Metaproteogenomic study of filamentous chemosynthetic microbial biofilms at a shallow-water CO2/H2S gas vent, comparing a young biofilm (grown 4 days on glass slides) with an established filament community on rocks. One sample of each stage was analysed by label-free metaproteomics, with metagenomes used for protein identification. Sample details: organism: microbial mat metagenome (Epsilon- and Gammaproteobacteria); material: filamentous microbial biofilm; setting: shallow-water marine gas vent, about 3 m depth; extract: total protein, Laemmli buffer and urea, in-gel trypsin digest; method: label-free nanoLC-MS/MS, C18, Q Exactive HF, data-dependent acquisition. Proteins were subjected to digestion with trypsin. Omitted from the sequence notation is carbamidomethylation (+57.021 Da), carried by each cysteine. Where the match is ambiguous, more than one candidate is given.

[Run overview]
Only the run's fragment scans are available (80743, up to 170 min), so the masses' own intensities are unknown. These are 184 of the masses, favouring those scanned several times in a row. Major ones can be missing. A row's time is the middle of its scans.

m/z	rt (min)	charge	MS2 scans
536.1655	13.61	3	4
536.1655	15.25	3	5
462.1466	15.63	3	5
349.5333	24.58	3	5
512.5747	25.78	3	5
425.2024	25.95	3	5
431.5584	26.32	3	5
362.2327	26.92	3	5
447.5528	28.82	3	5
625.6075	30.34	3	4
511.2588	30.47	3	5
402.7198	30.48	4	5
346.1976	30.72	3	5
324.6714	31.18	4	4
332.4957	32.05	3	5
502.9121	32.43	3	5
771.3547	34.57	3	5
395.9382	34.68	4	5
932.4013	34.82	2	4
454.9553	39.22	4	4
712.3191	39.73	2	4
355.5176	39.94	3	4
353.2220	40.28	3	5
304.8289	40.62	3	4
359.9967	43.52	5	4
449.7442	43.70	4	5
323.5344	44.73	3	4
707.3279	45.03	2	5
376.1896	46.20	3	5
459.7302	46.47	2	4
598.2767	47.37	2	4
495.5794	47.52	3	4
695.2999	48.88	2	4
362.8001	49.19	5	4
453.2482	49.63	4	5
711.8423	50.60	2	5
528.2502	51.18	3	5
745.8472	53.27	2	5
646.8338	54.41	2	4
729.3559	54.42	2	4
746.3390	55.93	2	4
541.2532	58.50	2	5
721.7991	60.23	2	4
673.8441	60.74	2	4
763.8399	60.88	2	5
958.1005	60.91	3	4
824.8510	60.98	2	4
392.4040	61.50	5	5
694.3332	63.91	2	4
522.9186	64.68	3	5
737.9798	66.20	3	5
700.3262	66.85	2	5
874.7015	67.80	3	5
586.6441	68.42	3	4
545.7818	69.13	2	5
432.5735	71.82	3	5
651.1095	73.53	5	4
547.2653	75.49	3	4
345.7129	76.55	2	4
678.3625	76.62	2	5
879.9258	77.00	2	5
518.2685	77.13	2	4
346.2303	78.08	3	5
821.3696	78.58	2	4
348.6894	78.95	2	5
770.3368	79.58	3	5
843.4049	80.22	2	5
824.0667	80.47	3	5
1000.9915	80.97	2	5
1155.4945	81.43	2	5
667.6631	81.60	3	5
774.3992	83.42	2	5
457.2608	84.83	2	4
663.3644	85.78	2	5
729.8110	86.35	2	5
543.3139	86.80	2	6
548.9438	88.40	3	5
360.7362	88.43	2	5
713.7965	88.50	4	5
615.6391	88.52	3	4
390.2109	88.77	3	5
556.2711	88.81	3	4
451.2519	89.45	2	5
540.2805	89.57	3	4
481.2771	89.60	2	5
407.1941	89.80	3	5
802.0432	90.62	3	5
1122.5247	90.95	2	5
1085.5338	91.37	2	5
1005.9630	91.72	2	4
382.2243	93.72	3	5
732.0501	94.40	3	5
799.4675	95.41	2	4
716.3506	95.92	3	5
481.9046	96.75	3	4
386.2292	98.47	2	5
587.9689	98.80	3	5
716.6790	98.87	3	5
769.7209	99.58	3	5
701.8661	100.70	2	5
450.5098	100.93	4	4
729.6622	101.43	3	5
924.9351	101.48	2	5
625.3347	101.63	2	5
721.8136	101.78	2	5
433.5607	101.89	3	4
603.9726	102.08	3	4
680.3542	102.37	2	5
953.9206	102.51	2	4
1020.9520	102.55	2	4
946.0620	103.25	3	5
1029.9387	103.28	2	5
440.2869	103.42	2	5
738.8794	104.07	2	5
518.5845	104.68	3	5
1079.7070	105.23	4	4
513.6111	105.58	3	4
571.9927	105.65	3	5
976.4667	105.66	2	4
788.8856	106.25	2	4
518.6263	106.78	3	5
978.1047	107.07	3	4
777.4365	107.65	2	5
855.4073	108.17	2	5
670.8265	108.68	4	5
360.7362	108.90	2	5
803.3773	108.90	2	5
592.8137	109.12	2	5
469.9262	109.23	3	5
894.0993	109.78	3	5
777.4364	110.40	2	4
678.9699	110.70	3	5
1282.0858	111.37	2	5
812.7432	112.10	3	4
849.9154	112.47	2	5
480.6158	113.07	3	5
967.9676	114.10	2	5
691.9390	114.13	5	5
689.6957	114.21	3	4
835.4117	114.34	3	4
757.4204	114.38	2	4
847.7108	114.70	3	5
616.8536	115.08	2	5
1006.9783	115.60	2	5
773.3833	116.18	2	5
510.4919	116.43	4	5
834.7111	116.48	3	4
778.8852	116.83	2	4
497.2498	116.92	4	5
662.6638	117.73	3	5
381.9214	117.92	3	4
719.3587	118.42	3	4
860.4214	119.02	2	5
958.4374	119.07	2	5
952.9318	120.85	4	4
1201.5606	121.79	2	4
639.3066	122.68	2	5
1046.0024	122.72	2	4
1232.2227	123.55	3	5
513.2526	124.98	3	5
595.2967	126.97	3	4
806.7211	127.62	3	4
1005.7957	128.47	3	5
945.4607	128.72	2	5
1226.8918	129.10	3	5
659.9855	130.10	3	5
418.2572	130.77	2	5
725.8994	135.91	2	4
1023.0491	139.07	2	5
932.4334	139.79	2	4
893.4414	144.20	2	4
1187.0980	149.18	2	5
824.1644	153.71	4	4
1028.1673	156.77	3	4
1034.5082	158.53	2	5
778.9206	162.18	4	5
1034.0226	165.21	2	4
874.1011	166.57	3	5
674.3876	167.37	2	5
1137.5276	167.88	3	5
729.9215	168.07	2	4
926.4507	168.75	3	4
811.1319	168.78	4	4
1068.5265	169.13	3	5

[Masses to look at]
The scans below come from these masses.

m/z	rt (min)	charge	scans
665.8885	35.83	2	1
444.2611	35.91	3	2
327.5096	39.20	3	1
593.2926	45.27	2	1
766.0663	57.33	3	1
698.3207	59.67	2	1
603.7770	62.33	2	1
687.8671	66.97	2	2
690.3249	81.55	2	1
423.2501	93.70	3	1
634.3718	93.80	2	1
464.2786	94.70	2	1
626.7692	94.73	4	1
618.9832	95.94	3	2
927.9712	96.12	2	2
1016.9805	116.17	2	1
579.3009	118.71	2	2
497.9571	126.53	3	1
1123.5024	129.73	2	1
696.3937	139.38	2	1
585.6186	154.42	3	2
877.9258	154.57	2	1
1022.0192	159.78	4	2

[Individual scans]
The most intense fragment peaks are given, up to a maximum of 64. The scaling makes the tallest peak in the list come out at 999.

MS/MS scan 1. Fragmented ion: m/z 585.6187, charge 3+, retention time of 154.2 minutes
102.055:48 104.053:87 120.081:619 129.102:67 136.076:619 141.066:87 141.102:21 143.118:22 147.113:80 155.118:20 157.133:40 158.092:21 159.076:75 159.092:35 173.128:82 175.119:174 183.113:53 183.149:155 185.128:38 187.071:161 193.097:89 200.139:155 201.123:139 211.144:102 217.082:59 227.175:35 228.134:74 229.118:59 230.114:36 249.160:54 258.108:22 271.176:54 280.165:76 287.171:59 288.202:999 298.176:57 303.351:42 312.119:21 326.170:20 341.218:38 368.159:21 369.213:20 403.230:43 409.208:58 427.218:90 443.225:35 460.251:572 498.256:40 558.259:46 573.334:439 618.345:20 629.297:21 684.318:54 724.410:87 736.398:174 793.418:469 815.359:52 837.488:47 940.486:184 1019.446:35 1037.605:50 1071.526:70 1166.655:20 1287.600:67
Peak assignments:
175.119,y(1) +R
288.202,y(2) +L
403.230,y(3) +D
460.251,y(4) +G
573.334,y(5) +I
287.171,y(5)²⁺
736.398,y(6) +Y
793.418,y(7) +G
940.486,y(8) +F
1071.526,y(9) +M
1287.600,y(11) +SE
187.071,b(2) +AD
258.108,b(3) +A
684.318,b(7)
815.359,b(8) +M
1019.446,b(10) +FG
158.092,y(1)-NH3
271.176,y(2)-NH3
443.225,y(4)-NH3
159.076,a(2)
230.114,a(3)
173.128,internal LS-CO
183.113,internal LS-H2O
183.149,internal PL-CO
201.123,internal LS
211.144,internal PL
217.082,internal SE
229.118,internal DL
280.165,internal PLS-H2O
298.176,internal PLS
368.159,internal FGY
369.213,internal APLS
427.218,internal PLSE
558.259,internal PLSEM
102.055,immonium E
104.053,immonium M
120.081,immonium F
136.076,immonium Y
Peptide matches: {"ADAPLSEMFGYIGDLR": 0.99}

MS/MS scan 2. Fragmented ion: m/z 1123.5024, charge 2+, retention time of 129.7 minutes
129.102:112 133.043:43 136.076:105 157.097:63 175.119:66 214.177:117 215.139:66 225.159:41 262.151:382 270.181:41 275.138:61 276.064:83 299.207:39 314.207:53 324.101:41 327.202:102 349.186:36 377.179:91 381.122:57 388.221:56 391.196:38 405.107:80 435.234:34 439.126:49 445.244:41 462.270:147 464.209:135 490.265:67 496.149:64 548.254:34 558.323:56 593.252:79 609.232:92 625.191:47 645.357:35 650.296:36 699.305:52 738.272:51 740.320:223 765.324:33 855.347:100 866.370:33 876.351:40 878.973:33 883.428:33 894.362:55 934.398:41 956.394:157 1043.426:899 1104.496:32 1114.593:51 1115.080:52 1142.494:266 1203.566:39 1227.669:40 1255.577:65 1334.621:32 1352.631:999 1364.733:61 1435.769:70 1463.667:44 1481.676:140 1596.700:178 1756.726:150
Peak assignments: -
Peptide matches: unidentified

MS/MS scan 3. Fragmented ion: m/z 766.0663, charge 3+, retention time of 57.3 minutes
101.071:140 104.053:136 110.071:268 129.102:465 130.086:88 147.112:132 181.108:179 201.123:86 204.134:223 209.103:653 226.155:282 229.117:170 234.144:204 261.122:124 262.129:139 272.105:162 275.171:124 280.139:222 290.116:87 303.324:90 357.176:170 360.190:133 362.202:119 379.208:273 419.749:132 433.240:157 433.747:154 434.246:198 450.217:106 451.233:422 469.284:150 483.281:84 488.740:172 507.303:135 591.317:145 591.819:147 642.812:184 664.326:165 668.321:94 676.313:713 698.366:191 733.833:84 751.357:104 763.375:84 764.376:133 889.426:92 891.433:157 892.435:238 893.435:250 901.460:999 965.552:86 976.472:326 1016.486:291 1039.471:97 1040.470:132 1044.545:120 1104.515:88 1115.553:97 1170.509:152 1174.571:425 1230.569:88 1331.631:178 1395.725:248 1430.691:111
Peak assignments:
147.112,y(1) +K
234.144,y(2) +S
450.217,y(4) +SE
676.313,y(6) +PT(fo)
901.460,y(8) +PK
451.233,y(8)²⁺
1016.486,y(9) +D
1115.553,y(10) +V
1331.631,y(12) +TD
1430.691,y(13) +V
1044.545,y(19)²⁺
209.103,b(2) +HA
280.139,b(3) +A
379.208,b(4) +V
507.303,b(5) +K
433.747,b(8)²⁺ +PYV
965.552,b(9) +V
483.281,b(9)²⁺
591.317,b(11)²⁺ +TD
1395.725,b(13) +VD
698.366,b(13)²⁺
129.102,y(1)-H2O
130.086,y(1)-NH3
262.129,b(3)-H2O
181.108,a(2)
201.123,internal VT
226.155,internal KP
261.122,internal PY
360.190,internal PYV
668.321,internal PKPT(fo)SE
110.071,immonium H
591.819,b(11)²⁺ 13C
Peptide matches: {"HAAVKPYVVTDVDPKPT(fo)SESK": 0.85}

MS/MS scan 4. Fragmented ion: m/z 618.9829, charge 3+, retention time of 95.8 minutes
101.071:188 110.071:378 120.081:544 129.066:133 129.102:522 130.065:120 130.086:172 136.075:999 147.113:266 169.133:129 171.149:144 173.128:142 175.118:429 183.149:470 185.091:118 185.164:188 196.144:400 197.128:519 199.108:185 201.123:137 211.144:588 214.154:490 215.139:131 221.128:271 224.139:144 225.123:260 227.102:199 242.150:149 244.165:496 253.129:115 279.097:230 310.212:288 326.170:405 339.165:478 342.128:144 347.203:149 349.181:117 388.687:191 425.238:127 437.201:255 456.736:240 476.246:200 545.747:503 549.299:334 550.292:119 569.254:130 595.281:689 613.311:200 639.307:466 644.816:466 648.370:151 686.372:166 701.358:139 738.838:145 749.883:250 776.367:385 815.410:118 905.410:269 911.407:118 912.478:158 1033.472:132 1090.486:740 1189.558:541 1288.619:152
Peak assignments: -
Peptide matches: not identified

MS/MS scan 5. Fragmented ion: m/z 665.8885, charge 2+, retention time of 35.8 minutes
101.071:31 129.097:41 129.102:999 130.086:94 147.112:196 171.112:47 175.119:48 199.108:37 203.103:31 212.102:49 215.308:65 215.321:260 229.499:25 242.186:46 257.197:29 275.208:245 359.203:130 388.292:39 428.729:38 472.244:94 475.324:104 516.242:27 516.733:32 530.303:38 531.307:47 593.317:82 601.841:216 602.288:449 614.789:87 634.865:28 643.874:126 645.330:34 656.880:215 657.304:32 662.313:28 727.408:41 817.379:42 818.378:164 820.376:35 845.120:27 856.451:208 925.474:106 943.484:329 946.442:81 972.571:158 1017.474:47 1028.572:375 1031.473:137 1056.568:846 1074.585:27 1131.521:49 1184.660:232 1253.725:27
Peak assignments: -
Peptide matches: not identified

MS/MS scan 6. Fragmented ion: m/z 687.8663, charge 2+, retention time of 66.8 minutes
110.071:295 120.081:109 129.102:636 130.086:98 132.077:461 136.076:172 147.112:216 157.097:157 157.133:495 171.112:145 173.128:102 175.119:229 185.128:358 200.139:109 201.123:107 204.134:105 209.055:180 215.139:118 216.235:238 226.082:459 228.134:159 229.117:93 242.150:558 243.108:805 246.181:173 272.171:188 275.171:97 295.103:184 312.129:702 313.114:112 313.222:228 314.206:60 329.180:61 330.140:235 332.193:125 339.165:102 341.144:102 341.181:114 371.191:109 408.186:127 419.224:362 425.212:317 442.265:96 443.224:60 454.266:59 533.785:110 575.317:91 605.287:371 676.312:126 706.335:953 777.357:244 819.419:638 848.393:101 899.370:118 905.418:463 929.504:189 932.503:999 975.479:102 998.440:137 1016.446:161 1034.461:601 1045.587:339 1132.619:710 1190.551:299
Peak assignments:
147.112,y(1) +K
204.134,y(2) +G
275.171,y(3) +A
332.193,y(4) +G
419.224,y(5) +S
706.335,y(8) +SGE(me)
819.419,y(9) +I
932.503,y(10) +I
1045.587,y(11) +L
1132.619,y(12) +S
243.108,b(2) +NQ
330.140,b(3) +S
443.224,b(4) +L
129.102,y(1)-H2O
130.086,y(1)-NH3
226.082,b(2)-NH3
312.129,b(3)-H2O
313.114,b(3)-NH3
425.212,b(4)-H2O
173.128,internal SL-CO
201.123,internal SL
314.206,internal SLI
329.180,internal QSL
442.265,internal QSLI
Peptide matches: {"NQSLIISGE(me)SGAGK": 0.20, "NQSIIISGE(me)SGAGK": 0.20, "NQSILISGE(me)SGAGK": 0.20}

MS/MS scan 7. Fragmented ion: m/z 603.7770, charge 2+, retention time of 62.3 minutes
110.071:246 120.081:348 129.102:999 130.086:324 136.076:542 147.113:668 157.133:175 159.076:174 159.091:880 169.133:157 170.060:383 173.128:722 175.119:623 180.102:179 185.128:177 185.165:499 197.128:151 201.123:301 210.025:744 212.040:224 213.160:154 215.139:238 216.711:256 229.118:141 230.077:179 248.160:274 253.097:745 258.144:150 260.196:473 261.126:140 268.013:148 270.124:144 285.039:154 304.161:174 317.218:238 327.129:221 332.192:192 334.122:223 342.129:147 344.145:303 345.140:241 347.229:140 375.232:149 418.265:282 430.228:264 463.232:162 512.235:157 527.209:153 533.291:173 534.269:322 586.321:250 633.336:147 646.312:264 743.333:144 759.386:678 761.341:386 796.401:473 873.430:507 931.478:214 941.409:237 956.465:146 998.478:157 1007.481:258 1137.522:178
Peak assignments:
147.113,y(1) +K
347.229,y(3) +IS
418.265,y(4) +A
533.291,y(5) +D
759.386,y(7) +PQ(deam)
873.430,y(8) +N
334.122,b(2) +WM(ox)
129.102,y(1)-H2O
130.086,y(1)-NH3
258.144,y(5)-H2O²⁺
956.465,y(9)-CH4SO
270.124,b(2)-CH4SO
527.209,b(4)-H2O
342.129,internal PQ(deam)D
159.091,immonium W
Peptide matches: {"WM(ox)NPQ(deam)DAISK": 0.95}

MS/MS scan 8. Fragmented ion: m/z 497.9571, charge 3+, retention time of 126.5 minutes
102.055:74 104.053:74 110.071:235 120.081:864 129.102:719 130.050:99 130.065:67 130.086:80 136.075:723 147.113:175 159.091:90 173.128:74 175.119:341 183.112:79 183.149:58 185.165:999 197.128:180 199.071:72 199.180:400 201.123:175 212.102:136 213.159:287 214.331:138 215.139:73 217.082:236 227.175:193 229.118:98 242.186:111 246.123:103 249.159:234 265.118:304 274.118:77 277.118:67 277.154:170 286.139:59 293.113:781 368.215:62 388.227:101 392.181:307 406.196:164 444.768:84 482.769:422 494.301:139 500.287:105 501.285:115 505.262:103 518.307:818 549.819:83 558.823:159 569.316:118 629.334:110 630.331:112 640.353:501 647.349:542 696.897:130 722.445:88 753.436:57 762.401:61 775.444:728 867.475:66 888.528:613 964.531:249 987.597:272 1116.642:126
Peak assignments:
175.119,y(1) +R
518.307,y(4) +PFV
647.349,y(5) +E
775.444,y(6) +K
388.227,y(6)²⁺
888.528,y(7) +L
444.768,y(7)²⁺
987.597,y(8) +V
494.301,y(8)²⁺
1116.642,y(9) +E
558.823,y(9)²⁺
640.353,y(10)²⁺ +Y
696.897,y(11)²⁺ +L
213.159,b(2) +VL
505.262,b(4) +YE
501.285,y(4)-NH3
629.334,y(5)-H2O
549.819,y(9)-H2O²⁺
185.165,a(2)
201.123,internal EV-CO
229.118,internal EV
242.186,internal LK
249.159,internal LY-CO
265.118,internal YE-CO
277.154,internal LY
293.113,internal YE
392.181,internal YEV
406.196,internal LYE
102.055,immonium E
120.081,immonium F
136.075,immonium Y
Peptide matches: {"VLYEVLKEPFVR": 0.99}

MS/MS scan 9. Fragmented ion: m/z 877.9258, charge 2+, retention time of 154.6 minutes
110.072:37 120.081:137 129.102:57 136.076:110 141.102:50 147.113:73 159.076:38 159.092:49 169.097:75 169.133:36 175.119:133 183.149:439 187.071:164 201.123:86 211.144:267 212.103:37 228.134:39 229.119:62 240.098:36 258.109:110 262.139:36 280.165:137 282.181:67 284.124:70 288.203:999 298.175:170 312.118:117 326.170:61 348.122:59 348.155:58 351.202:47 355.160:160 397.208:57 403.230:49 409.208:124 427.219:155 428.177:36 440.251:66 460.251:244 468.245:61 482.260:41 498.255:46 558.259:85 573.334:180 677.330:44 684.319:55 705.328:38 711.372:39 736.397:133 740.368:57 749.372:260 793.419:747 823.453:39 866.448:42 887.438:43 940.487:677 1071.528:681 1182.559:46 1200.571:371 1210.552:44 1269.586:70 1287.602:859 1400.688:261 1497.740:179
Same neutral mass as scan 1, at another charge and at about the same time. The peaks in common include that scan's y(3), y(4), y(5), y(6), y(7), y(8), y(9) and y(11).
Peak assignments:
175.119,y(1) +R
288.203,y(2) +L
403.230,y(3) +D
460.251,y(4) +G
573.334,y(5) +I
736.397,y(6) +Y
793.419,y(7) +G
940.487,y(8) +F
1071.528,y(9) +M
1200.571,y(10) +E
1287.602,y(11) +S
1400.688,y(12) +L
1497.740,y(13) +P
749.372,y(13)²⁺
187.071,b(2) +AD
258.109,b(3) +A
355.160,b(4) +P
468.245,b(5) +L
684.319,b(7) +SE
1182.559,y(10)-H2O
1269.586,y(11)-H2O
740.368,y(13)-H2O²⁺
240.098,b(3)-H2O
159.076,a(2)
440.251,a(5)
141.102,internal AP-CO
169.097,internal AP
183.149,internal PL-CO
201.123,internal LS
211.144,internal PL
229.119,internal DL
280.165,internal PLS-H2O
282.181,internal APL
284.124,internal DAP
298.175,internal PLS
348.122,internal SEM
397.208,internal DAPL
427.219,internal PLSE
558.259,internal PLSEM
705.328,internal PLSEMF
120.081,immonium F
136.076,immonium Y
Peptide matches: {"ADAPLSEMFGYIGDLR": 0.99}

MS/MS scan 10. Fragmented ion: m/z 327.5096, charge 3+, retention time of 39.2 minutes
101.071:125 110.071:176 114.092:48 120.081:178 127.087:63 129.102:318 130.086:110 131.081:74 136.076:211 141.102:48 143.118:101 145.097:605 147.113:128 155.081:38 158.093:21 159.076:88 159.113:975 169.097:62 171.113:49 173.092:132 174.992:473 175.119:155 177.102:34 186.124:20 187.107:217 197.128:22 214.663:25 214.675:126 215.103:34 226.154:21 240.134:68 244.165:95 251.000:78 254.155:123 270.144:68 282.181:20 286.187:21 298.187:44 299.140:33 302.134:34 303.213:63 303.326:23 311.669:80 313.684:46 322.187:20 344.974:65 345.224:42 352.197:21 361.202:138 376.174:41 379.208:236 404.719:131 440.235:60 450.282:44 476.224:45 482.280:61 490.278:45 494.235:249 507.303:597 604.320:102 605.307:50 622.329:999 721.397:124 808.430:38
Peak assignments:
147.113,y(1) +K
303.213,y(2) +R
450.282,y(3) +F
507.303,y(4) +G
254.155,y(4)²⁺
622.329,y(5) +D
311.669,y(5)²⁺
721.397,y(6) +V
361.202,y(6)²⁺
808.430,y(7) +S
404.719,y(7)²⁺
440.235,y(8)²⁺ +A
173.092,b(2) +TA
129.102,y(1)-H2O
130.086,y(1)-NH3
286.187,y(2)-NH3
490.278,y(4)-NH3
604.320,y(5)-H2O
605.307,y(5)-NH3
352.197,y(6)-H2O²⁺
155.081,b(2)-H2O
145.097,a(2)
131.081,internal AS-CO
159.076,internal AS
159.113,internal SV-CO
169.097,internal SV-H2O
187.107,internal SV
215.103,internal VD
302.134,internal SVD
476.224,internal DGFR
120.081,immonium F
Peptide matches: {"TASVDGFRK": 0.99}

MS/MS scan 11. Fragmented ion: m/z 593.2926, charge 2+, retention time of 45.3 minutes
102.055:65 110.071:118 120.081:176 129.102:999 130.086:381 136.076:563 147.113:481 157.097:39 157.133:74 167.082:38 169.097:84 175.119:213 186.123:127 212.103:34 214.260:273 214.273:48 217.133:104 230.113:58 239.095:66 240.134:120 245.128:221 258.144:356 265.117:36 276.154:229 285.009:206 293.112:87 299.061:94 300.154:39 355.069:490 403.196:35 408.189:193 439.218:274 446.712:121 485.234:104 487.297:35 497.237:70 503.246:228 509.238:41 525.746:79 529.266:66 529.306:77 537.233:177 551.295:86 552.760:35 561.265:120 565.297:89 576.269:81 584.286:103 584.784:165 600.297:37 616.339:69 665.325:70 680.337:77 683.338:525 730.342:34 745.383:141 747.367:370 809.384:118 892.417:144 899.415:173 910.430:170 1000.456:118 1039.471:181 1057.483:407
Peak assignments:
147.113,y(1) +K
276.154,y(2) +E
439.218,y(3) +Y
683.338,y(5) +PF
899.415,y(7) +SE
1000.456,y(8) +T
1057.483,y(9) +G
186.123,b(2) +KG
503.246,b(5) +TSE
600.297,b(6) +P
747.367,b(7) +F
910.430,b(8) +Y
1039.471,b(9) +E
129.102,y(1)-H2O
130.086,y(1)-NH3
258.144,y(2)-H2O
665.325,y(5)-H2O
169.097,b(2)-NH3
485.234,b(5)-H2O
730.342,b(7)-NH3
892.417,b(8)-H2O
446.712,b(8)-H2O²⁺
584.286,prec-H2O²⁺
584.784,prec-NH3²⁺
217.133,internal PF-CO
245.128,internal PF
265.117,internal YE-CO
293.112,internal YE
408.189,internal PFY
537.233,internal EPFY
102.055,immonium E
120.081,immonium F
136.076,immonium Y
Peptide matches: {"KGTSEPFYEK": 0.99}

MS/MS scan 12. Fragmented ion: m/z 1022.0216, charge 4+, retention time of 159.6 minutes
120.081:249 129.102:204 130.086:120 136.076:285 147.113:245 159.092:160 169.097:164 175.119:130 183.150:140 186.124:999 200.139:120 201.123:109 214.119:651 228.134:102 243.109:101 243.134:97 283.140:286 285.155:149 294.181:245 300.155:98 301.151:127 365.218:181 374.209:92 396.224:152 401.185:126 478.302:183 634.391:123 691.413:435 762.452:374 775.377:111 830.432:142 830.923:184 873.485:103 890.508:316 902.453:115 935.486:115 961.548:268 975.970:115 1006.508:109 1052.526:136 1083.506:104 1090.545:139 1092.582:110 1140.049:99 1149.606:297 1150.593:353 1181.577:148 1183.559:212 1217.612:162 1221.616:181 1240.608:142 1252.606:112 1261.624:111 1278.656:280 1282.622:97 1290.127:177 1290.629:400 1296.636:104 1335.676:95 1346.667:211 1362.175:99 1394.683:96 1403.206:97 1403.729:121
Peak assignments:
147.113,y(1) +K
294.181,y(2) +F
365.218,y(3) +A
478.302,y(4) +L
634.391,y(6) +GV
691.413,y(7) +G
762.452,y(8) +A
890.508,y(9) +Q
961.548,y(10) +A
1092.582,y(11) +M
1149.606,y(12) +G
1278.656,y(13) +E
214.119,b(2) +NV
301.151,b(3) +S
1290.127,b(23)²⁺
1346.667,b(24)²⁺ +I
1403.206,b(25)²⁺ +I
129.102,y(1)-H2O
130.086,y(1)-NH3
873.485,y(9)-NH3
283.140,b(3)-H2O
396.224,b(4)-H2O
1394.683,b(25)-NH3²⁺
186.124,a(2)
201.123,internal SI
243.134,internal IE
285.155,internal AGGV
300.155,internal IEG
374.209,internal PIY
401.185,internal PGVM(ox)
120.081,immonium F
136.076,immonium Y
1290.629,b(23)²⁺ 13C
Peptide matches: {"NVSISEPIFQGHFPDHPIYPGVM(ox)IIEGMAQAGGVLAFK selected as M+2": 0.40, "NVSISEPIFQGHFPDHPIYP(ox)GVMIIEGMAQAGGVLAFK selected as M+2": 0.35}

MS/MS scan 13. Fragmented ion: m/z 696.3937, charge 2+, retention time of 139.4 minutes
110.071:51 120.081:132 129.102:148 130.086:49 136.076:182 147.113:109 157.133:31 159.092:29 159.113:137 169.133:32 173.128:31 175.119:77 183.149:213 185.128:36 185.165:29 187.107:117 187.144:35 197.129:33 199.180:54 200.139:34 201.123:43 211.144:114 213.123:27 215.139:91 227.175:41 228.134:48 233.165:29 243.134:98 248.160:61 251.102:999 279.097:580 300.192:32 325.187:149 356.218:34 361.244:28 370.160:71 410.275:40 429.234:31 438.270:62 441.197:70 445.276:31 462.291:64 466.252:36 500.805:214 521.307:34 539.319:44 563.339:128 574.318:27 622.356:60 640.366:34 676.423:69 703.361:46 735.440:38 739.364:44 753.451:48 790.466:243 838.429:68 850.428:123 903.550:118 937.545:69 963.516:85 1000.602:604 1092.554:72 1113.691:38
Peak assignments:
147.113,y(1) +K
248.160,y(2) +T
361.244,y(3) +L
462.291,y(4) +T
563.339,y(5) +T
676.423,y(6) +I
790.466,y(7) +N
903.550,y(8) +L
1000.602,y(9) +P
500.805,y(9)²⁺
1113.691,y(10) +L
279.097,b(2) +DY
129.102,y(1)-H2O
130.086,y(1)-NH3
251.102,a(2)
183.149,internal LP-CO
187.144,internal IT-CO
197.129,internal IT-H2O
200.139,internal LN-CO
211.144,internal LP
215.139,internal IT
228.134,internal LN
325.187,internal PLN
438.270,internal LPLN
539.319,internal PLNIT
640.366,internal PLNITT
136.076,immonium Y
Peptide matches: {"DYLPLNITTLTK": 0.99}

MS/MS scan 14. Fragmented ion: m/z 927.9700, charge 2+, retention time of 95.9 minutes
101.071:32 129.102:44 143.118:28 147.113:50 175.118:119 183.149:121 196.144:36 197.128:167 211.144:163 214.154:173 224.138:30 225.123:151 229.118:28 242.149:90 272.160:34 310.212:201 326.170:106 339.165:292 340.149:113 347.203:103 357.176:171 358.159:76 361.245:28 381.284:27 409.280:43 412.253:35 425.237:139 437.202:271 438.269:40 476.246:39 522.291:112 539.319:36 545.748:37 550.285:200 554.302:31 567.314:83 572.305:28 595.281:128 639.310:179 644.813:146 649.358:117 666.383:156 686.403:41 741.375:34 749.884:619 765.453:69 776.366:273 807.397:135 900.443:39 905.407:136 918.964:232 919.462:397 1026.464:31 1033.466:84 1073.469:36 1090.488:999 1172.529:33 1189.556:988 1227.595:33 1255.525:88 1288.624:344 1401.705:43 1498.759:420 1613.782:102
Peak assignments: -
Peptide matches: unknown

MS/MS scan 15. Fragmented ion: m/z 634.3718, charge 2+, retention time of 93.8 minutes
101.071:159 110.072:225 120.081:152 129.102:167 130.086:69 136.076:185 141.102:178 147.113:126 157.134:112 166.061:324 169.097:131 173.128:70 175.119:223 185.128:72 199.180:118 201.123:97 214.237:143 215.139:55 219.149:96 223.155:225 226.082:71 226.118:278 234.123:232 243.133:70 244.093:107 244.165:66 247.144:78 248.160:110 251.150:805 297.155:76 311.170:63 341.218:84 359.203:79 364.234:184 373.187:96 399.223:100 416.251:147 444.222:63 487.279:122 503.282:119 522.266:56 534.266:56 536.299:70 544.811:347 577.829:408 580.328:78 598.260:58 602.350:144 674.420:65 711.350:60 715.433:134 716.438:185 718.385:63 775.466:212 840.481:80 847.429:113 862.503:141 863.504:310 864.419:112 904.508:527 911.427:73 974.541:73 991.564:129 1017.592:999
Peak assignments:
175.119,y(1) +R
674.420,y(6)
775.466,y(7) +T
904.508,y(8) +E
1017.592,y(9) +L
577.829,y(10)²⁺ +H
251.150,b(2) +IH
364.234,b(3) +L
223.155,a(2)
110.072,immonium H
Peptide matches: {"IHLETSSVLIR": 0.99}

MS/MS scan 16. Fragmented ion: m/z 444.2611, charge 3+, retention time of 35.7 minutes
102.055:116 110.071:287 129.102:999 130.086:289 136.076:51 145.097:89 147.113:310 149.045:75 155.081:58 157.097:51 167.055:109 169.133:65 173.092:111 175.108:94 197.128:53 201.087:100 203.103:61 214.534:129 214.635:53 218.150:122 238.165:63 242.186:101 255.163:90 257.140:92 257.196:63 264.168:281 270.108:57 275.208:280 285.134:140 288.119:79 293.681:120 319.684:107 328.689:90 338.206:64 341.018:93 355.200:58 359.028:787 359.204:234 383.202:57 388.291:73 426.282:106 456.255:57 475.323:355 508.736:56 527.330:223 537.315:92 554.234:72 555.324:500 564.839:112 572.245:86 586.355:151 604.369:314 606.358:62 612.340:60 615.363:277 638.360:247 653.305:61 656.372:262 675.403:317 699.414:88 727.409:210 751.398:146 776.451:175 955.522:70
Peak assignments: -
Peptide matches: not identified

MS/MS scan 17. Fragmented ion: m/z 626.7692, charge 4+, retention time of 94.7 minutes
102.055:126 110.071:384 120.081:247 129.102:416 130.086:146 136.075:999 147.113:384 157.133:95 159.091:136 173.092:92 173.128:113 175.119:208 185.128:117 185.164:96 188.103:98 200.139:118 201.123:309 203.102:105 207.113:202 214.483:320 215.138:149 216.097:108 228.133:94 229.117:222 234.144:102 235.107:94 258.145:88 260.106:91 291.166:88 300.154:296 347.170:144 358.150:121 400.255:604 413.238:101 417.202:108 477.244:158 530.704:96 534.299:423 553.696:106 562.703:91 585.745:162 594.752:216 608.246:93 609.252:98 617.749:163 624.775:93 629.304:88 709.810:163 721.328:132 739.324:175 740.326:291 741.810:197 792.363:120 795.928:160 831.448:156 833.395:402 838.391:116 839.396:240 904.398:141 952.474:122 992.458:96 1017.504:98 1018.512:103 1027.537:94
Peak assignments:
147.113,y(1) +K
234.144,y(2) +S
291.166,y(3) +G
477.244,y(4) +W
833.395,y(7) +PMQ
417.202,y(7)²⁺
624.775,y(10)²⁺ +YDH
741.810,y(12)²⁺ +SM(ox)
608.246,b(5)
721.328,b(6) +L
792.363,b(7) +A
129.102,y(1)-H2O
130.086,y(1)-NH3
709.810,y(12)-CH4SO²⁺
358.150,internal GH(ox)F
102.055,immonium E
110.071,immonium H
120.081,immonium F
136.075,immonium Y
159.091,immonium W
Peptide matches: {"YGH(ox)FSLATESM(ox)YDHPMQWGSK": 0.40}

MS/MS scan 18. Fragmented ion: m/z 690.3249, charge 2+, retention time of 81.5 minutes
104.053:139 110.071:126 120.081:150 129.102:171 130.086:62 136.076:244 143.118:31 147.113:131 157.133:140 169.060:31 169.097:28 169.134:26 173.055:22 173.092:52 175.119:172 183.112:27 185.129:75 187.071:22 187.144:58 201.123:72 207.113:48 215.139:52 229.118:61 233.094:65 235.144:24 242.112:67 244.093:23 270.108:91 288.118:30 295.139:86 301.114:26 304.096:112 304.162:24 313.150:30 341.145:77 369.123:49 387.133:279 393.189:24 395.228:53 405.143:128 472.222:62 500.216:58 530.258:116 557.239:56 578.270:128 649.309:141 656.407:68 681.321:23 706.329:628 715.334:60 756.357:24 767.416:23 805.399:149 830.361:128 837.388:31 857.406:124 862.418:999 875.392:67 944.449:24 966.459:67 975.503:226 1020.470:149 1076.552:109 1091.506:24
Peak assignments:
175.119,y(1) +R
393.189,y(3) +MS
578.270,y(5) +GQ
649.309,y(6) +A
706.329,y(7) +G
805.399,y(8) +V
862.418,y(9) +G
975.503,y(10) +I
1076.552,y(11) +T
173.055,b(2) +DG
304.096,b(3) +M
405.143,b(4) +T
387.133,b(4)-H2O
500.216,b(5)-H2O
557.239,b(6)-H2O
681.321,prec-H2O²⁺
187.144,internal TI-CO
215.139,internal TI
233.094,internal MT
104.053,immonium M
Peptide matches: {"DGMTIGVGAGQMSR": 0.99}

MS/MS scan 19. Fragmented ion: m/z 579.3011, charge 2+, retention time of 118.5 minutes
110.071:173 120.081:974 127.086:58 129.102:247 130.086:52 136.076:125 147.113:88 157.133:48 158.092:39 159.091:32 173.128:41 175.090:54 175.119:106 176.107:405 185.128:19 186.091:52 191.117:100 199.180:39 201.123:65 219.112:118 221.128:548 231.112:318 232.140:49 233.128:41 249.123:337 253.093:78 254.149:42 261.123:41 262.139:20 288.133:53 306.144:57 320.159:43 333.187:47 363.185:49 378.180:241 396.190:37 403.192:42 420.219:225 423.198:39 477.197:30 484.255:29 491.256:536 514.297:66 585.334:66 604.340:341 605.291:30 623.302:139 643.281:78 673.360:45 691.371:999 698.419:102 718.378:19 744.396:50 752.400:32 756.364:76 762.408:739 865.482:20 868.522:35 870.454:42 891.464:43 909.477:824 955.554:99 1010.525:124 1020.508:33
Peak assignments:
175.119,y(1) +R
232.140,y(2) +G
333.187,y(3) +T
420.219,y(4) +S
491.256,y(5) +A
604.340,y(6) +L
691.371,y(7) +S
762.408,y(8) +A
909.477,y(9) +F
1010.525,y(10) +T
249.123,b(2) +FT
396.190,b(3) +F
158.092,y(1)-NH3
403.192,y(4)-NH3
673.360,y(7)-H2O
744.396,y(8)-H2O
891.464,y(9)-H2O
231.112,b(2)-H2O
378.180,b(3)-H2O
221.128,a(2)
157.133,internal LA-CO
173.128,internal SL-CO
185.128,internal LA
191.117,internal FA-CO
201.123,internal SL
219.112,internal FA
288.133,internal FAS-H2O
306.144,internal FAS
320.159,internal TFA
120.081,immonium F
Peptide matches: {"FTFASLASTGR": 0.99}

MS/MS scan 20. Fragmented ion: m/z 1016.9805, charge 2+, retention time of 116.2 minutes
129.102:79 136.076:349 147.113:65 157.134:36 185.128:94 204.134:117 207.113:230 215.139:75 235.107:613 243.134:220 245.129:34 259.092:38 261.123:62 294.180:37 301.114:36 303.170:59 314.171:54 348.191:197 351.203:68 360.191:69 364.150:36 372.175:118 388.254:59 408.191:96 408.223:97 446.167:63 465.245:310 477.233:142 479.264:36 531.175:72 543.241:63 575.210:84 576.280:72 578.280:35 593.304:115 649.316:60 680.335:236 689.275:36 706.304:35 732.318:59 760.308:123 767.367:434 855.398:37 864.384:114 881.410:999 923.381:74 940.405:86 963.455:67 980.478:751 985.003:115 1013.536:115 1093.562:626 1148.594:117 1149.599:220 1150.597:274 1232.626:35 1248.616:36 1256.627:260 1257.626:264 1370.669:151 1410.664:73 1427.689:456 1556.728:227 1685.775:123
Peak assignments:
147.113,y(1) +K
294.180,y(2) +F
351.203,y(3) +G
408.223,y(4) +G
465.245,y(5) +G
593.304,y(6) +Q
680.335,y(7) +S
767.367,y(8) +S
881.410,y(9) +N
980.478,y(10) +V
1093.562,y(11) +L
1256.627,y(12) +Y
1370.669,y(13) +N
1427.689,y(14) +G
1556.728,y(15) +E
1685.775,y(16) +E
235.107,b(2) +YA
348.191,b(3) +I
477.233,b(4) +E
940.405,b(8)
129.102,y(1)-H2O
576.280,y(6)-NH3
864.384,y(9)-NH3
963.455,y(10)-NH3
1410.664,y(14)-NH3
760.308,b(7)-NH3
923.381,b(8)-NH3
207.113,a(2)
157.134,internal AI-CO
185.128,internal AI
215.139,internal IE-CO
243.134,internal IE
259.092,internal EE
301.114,internal EGN
314.171,internal AIE
372.175,internal IEE
136.076,immonium Y
1257.626,y(12) 13C
Peptide matches: {"YAIEEGNYLVNSSQGGGFK": 0.50, "YALEEGNYLVNSSQGGGFK": 0.50}

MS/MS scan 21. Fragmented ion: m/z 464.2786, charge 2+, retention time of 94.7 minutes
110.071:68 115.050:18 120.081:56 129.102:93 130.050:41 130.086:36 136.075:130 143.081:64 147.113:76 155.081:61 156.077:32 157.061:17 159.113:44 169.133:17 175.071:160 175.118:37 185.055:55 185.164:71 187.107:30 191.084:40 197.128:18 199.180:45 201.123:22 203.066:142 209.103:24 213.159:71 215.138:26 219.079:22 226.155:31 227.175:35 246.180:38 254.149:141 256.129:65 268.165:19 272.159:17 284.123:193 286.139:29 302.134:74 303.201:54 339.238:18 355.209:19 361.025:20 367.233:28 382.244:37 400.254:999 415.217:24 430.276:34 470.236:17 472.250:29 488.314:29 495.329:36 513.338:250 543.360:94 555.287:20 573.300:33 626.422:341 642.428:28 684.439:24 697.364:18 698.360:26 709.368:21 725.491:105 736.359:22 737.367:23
Peak assignments:
147.113,y(1) +K
246.180,y(2) +V
303.201,y(3) +G
400.254,y(4) +P
513.338,y(5) +I
626.422,y(6) +L
725.491,y(7) +V
203.066,b(2) +DS
302.134,b(3) +V
415.217,b(4) +L
129.102,y(1)-H2O
130.086,y(1)-NH3
382.244,y(4)-H2O
185.055,b(2)-H2O
284.123,b(3)-H2O
175.071,a(2)
155.081,internal PG
159.113,internal SV-CO
185.164,internal VL-CO
187.107,internal SV
199.180,internal LI-CO
213.159,internal VL
227.175,internal LI
254.149,internal PGV
268.165,internal IPG
367.233,internal IPGV
Peptide matches: {"DSVLIPGVK": 0.99}

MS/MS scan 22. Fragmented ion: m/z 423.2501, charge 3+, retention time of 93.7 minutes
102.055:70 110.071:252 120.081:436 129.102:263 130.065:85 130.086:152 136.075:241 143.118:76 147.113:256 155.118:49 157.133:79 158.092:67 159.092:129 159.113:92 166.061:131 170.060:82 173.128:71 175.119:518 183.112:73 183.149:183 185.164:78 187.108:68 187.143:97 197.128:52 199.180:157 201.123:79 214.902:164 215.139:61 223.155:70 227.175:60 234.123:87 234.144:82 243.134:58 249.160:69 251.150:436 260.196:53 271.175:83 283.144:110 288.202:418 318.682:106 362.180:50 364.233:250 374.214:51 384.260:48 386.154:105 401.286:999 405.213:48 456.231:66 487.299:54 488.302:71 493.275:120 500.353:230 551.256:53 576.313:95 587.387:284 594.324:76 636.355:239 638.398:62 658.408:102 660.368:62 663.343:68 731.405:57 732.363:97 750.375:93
The same neutral mass as scan 15, in a different charge state and at about the same time. The peaks in common include scan 15's b(2), b(3) and y(1).
Peak assignments:
175.119,y(1) +R
288.202,y(2) +I
401.286,y(3) +L
500.353,y(4) +V
587.387,y(5) +S
251.150,b(2) +IH
364.233,b(3) +L
493.275,b(4) +E
594.324,b(5) +T
158.092,y(1)-NH3
271.175,y(2)-NH3
384.260,y(3)-NH3
576.313,b(5)-H2O
663.343,b(6)-H2O
750.375,b(7)-H2O
223.155,a(2)
159.113,internal SV-CO
187.108,internal SV
199.180,internal LI-CO
215.139,internal LE-CO
227.175,internal LI
243.134,internal LE
102.055,immonium E
110.071,immonium H
Peptide matches: {"IHLETSSVLIR": 0.99}

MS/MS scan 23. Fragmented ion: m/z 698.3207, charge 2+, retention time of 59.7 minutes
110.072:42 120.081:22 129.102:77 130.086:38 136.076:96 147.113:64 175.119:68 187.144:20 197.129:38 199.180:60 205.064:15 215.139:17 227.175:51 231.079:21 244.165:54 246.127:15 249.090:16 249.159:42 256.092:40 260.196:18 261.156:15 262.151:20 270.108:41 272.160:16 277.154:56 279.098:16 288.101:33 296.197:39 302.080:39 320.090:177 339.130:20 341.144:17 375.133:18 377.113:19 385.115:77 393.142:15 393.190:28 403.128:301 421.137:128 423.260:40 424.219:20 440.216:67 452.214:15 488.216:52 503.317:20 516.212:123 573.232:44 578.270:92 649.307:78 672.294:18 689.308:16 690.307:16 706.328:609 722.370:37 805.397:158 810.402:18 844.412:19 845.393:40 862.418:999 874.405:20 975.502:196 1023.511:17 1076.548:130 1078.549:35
Compared with scan 18, the neutral mass is about 15.99 Da heavier. Shared peaks include that scan's y(3), y(5), y(6), y(7), y(8), y(9), y(10) and y(11). Shifted by that mass: scan 18's b(3) to 320.090, b(4) to 421.137.
Peak assignments:
175.119,y(1) +R
262.151,y(2) +S
393.190,y(3) +M
578.270,y(5) +GQ
649.307,y(6) +A
706.328,y(7) +G
805.397,y(8) +V
862.418,y(9) +G
975.502,y(10) +I
1076.548,y(11) +T
320.090,b(3) +DGM(ox)
421.137,b(4) +T
690.307,b(7) +IGV
844.412,y(9)-H2O
845.393,y(9)-NH3
256.092,b(3)-CH4SO
302.080,b(3)-H2O
403.128,b(4)-H2O
516.212,b(5)-H2O
573.232,b(6)-H2O
672.294,b(7)-H2O
393.142,a(4)
689.308,prec-H2O²⁺
187.144,internal TI-CO
197.129,internal TI-H2O
205.064,internal GM(ox)
215.139,internal TI
231.079,internal M(ox)T-H2O
249.090,internal M(ox)T
272.160,internal TIG
Peptide matches: {"DGM(ox)TIGVGAGQMSR": 0.99}

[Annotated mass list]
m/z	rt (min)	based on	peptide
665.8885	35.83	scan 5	no label
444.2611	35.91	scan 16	no label
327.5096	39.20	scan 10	TASVDGFRK
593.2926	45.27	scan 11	KGTSEPFYEK
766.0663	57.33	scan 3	HAAVKPYVVTDVDPKPT(fo)SESK
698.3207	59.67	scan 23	DGM(ox)TIGVGAGQMSR
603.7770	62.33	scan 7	WM(ox)NPQ(deam)DAISK
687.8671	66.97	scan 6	NQSLIISGE(me)SGAGK (only a guess)
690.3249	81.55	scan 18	DGMTIGVGAGQMSR
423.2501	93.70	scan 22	IHLETSSVLIR
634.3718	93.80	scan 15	IHLETSSVLIR
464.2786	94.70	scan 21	DSVLIPGVK
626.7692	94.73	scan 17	YGH(ox)FSLATESM(ox)YDHPMQWGSK (only a guess)
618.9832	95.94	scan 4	no label
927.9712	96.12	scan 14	no label
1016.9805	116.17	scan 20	YAIEEGNYLVNSSQGGGFK (I or L uncertain)
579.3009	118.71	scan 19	FTFASLASTGR
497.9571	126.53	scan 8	VLYEVLKEPFVR
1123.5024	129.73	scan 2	no label
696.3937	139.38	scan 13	DYLPLNITTLTK
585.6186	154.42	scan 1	ADAPLSEMFGYIGDLR
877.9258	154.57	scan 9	ADAPLSEMFGYIGDLR
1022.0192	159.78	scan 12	NVSISEPIFQGHFPDHPIYPGVM(ox)IIEGMAQAGGVLAFK selected as M+2 (only a guess)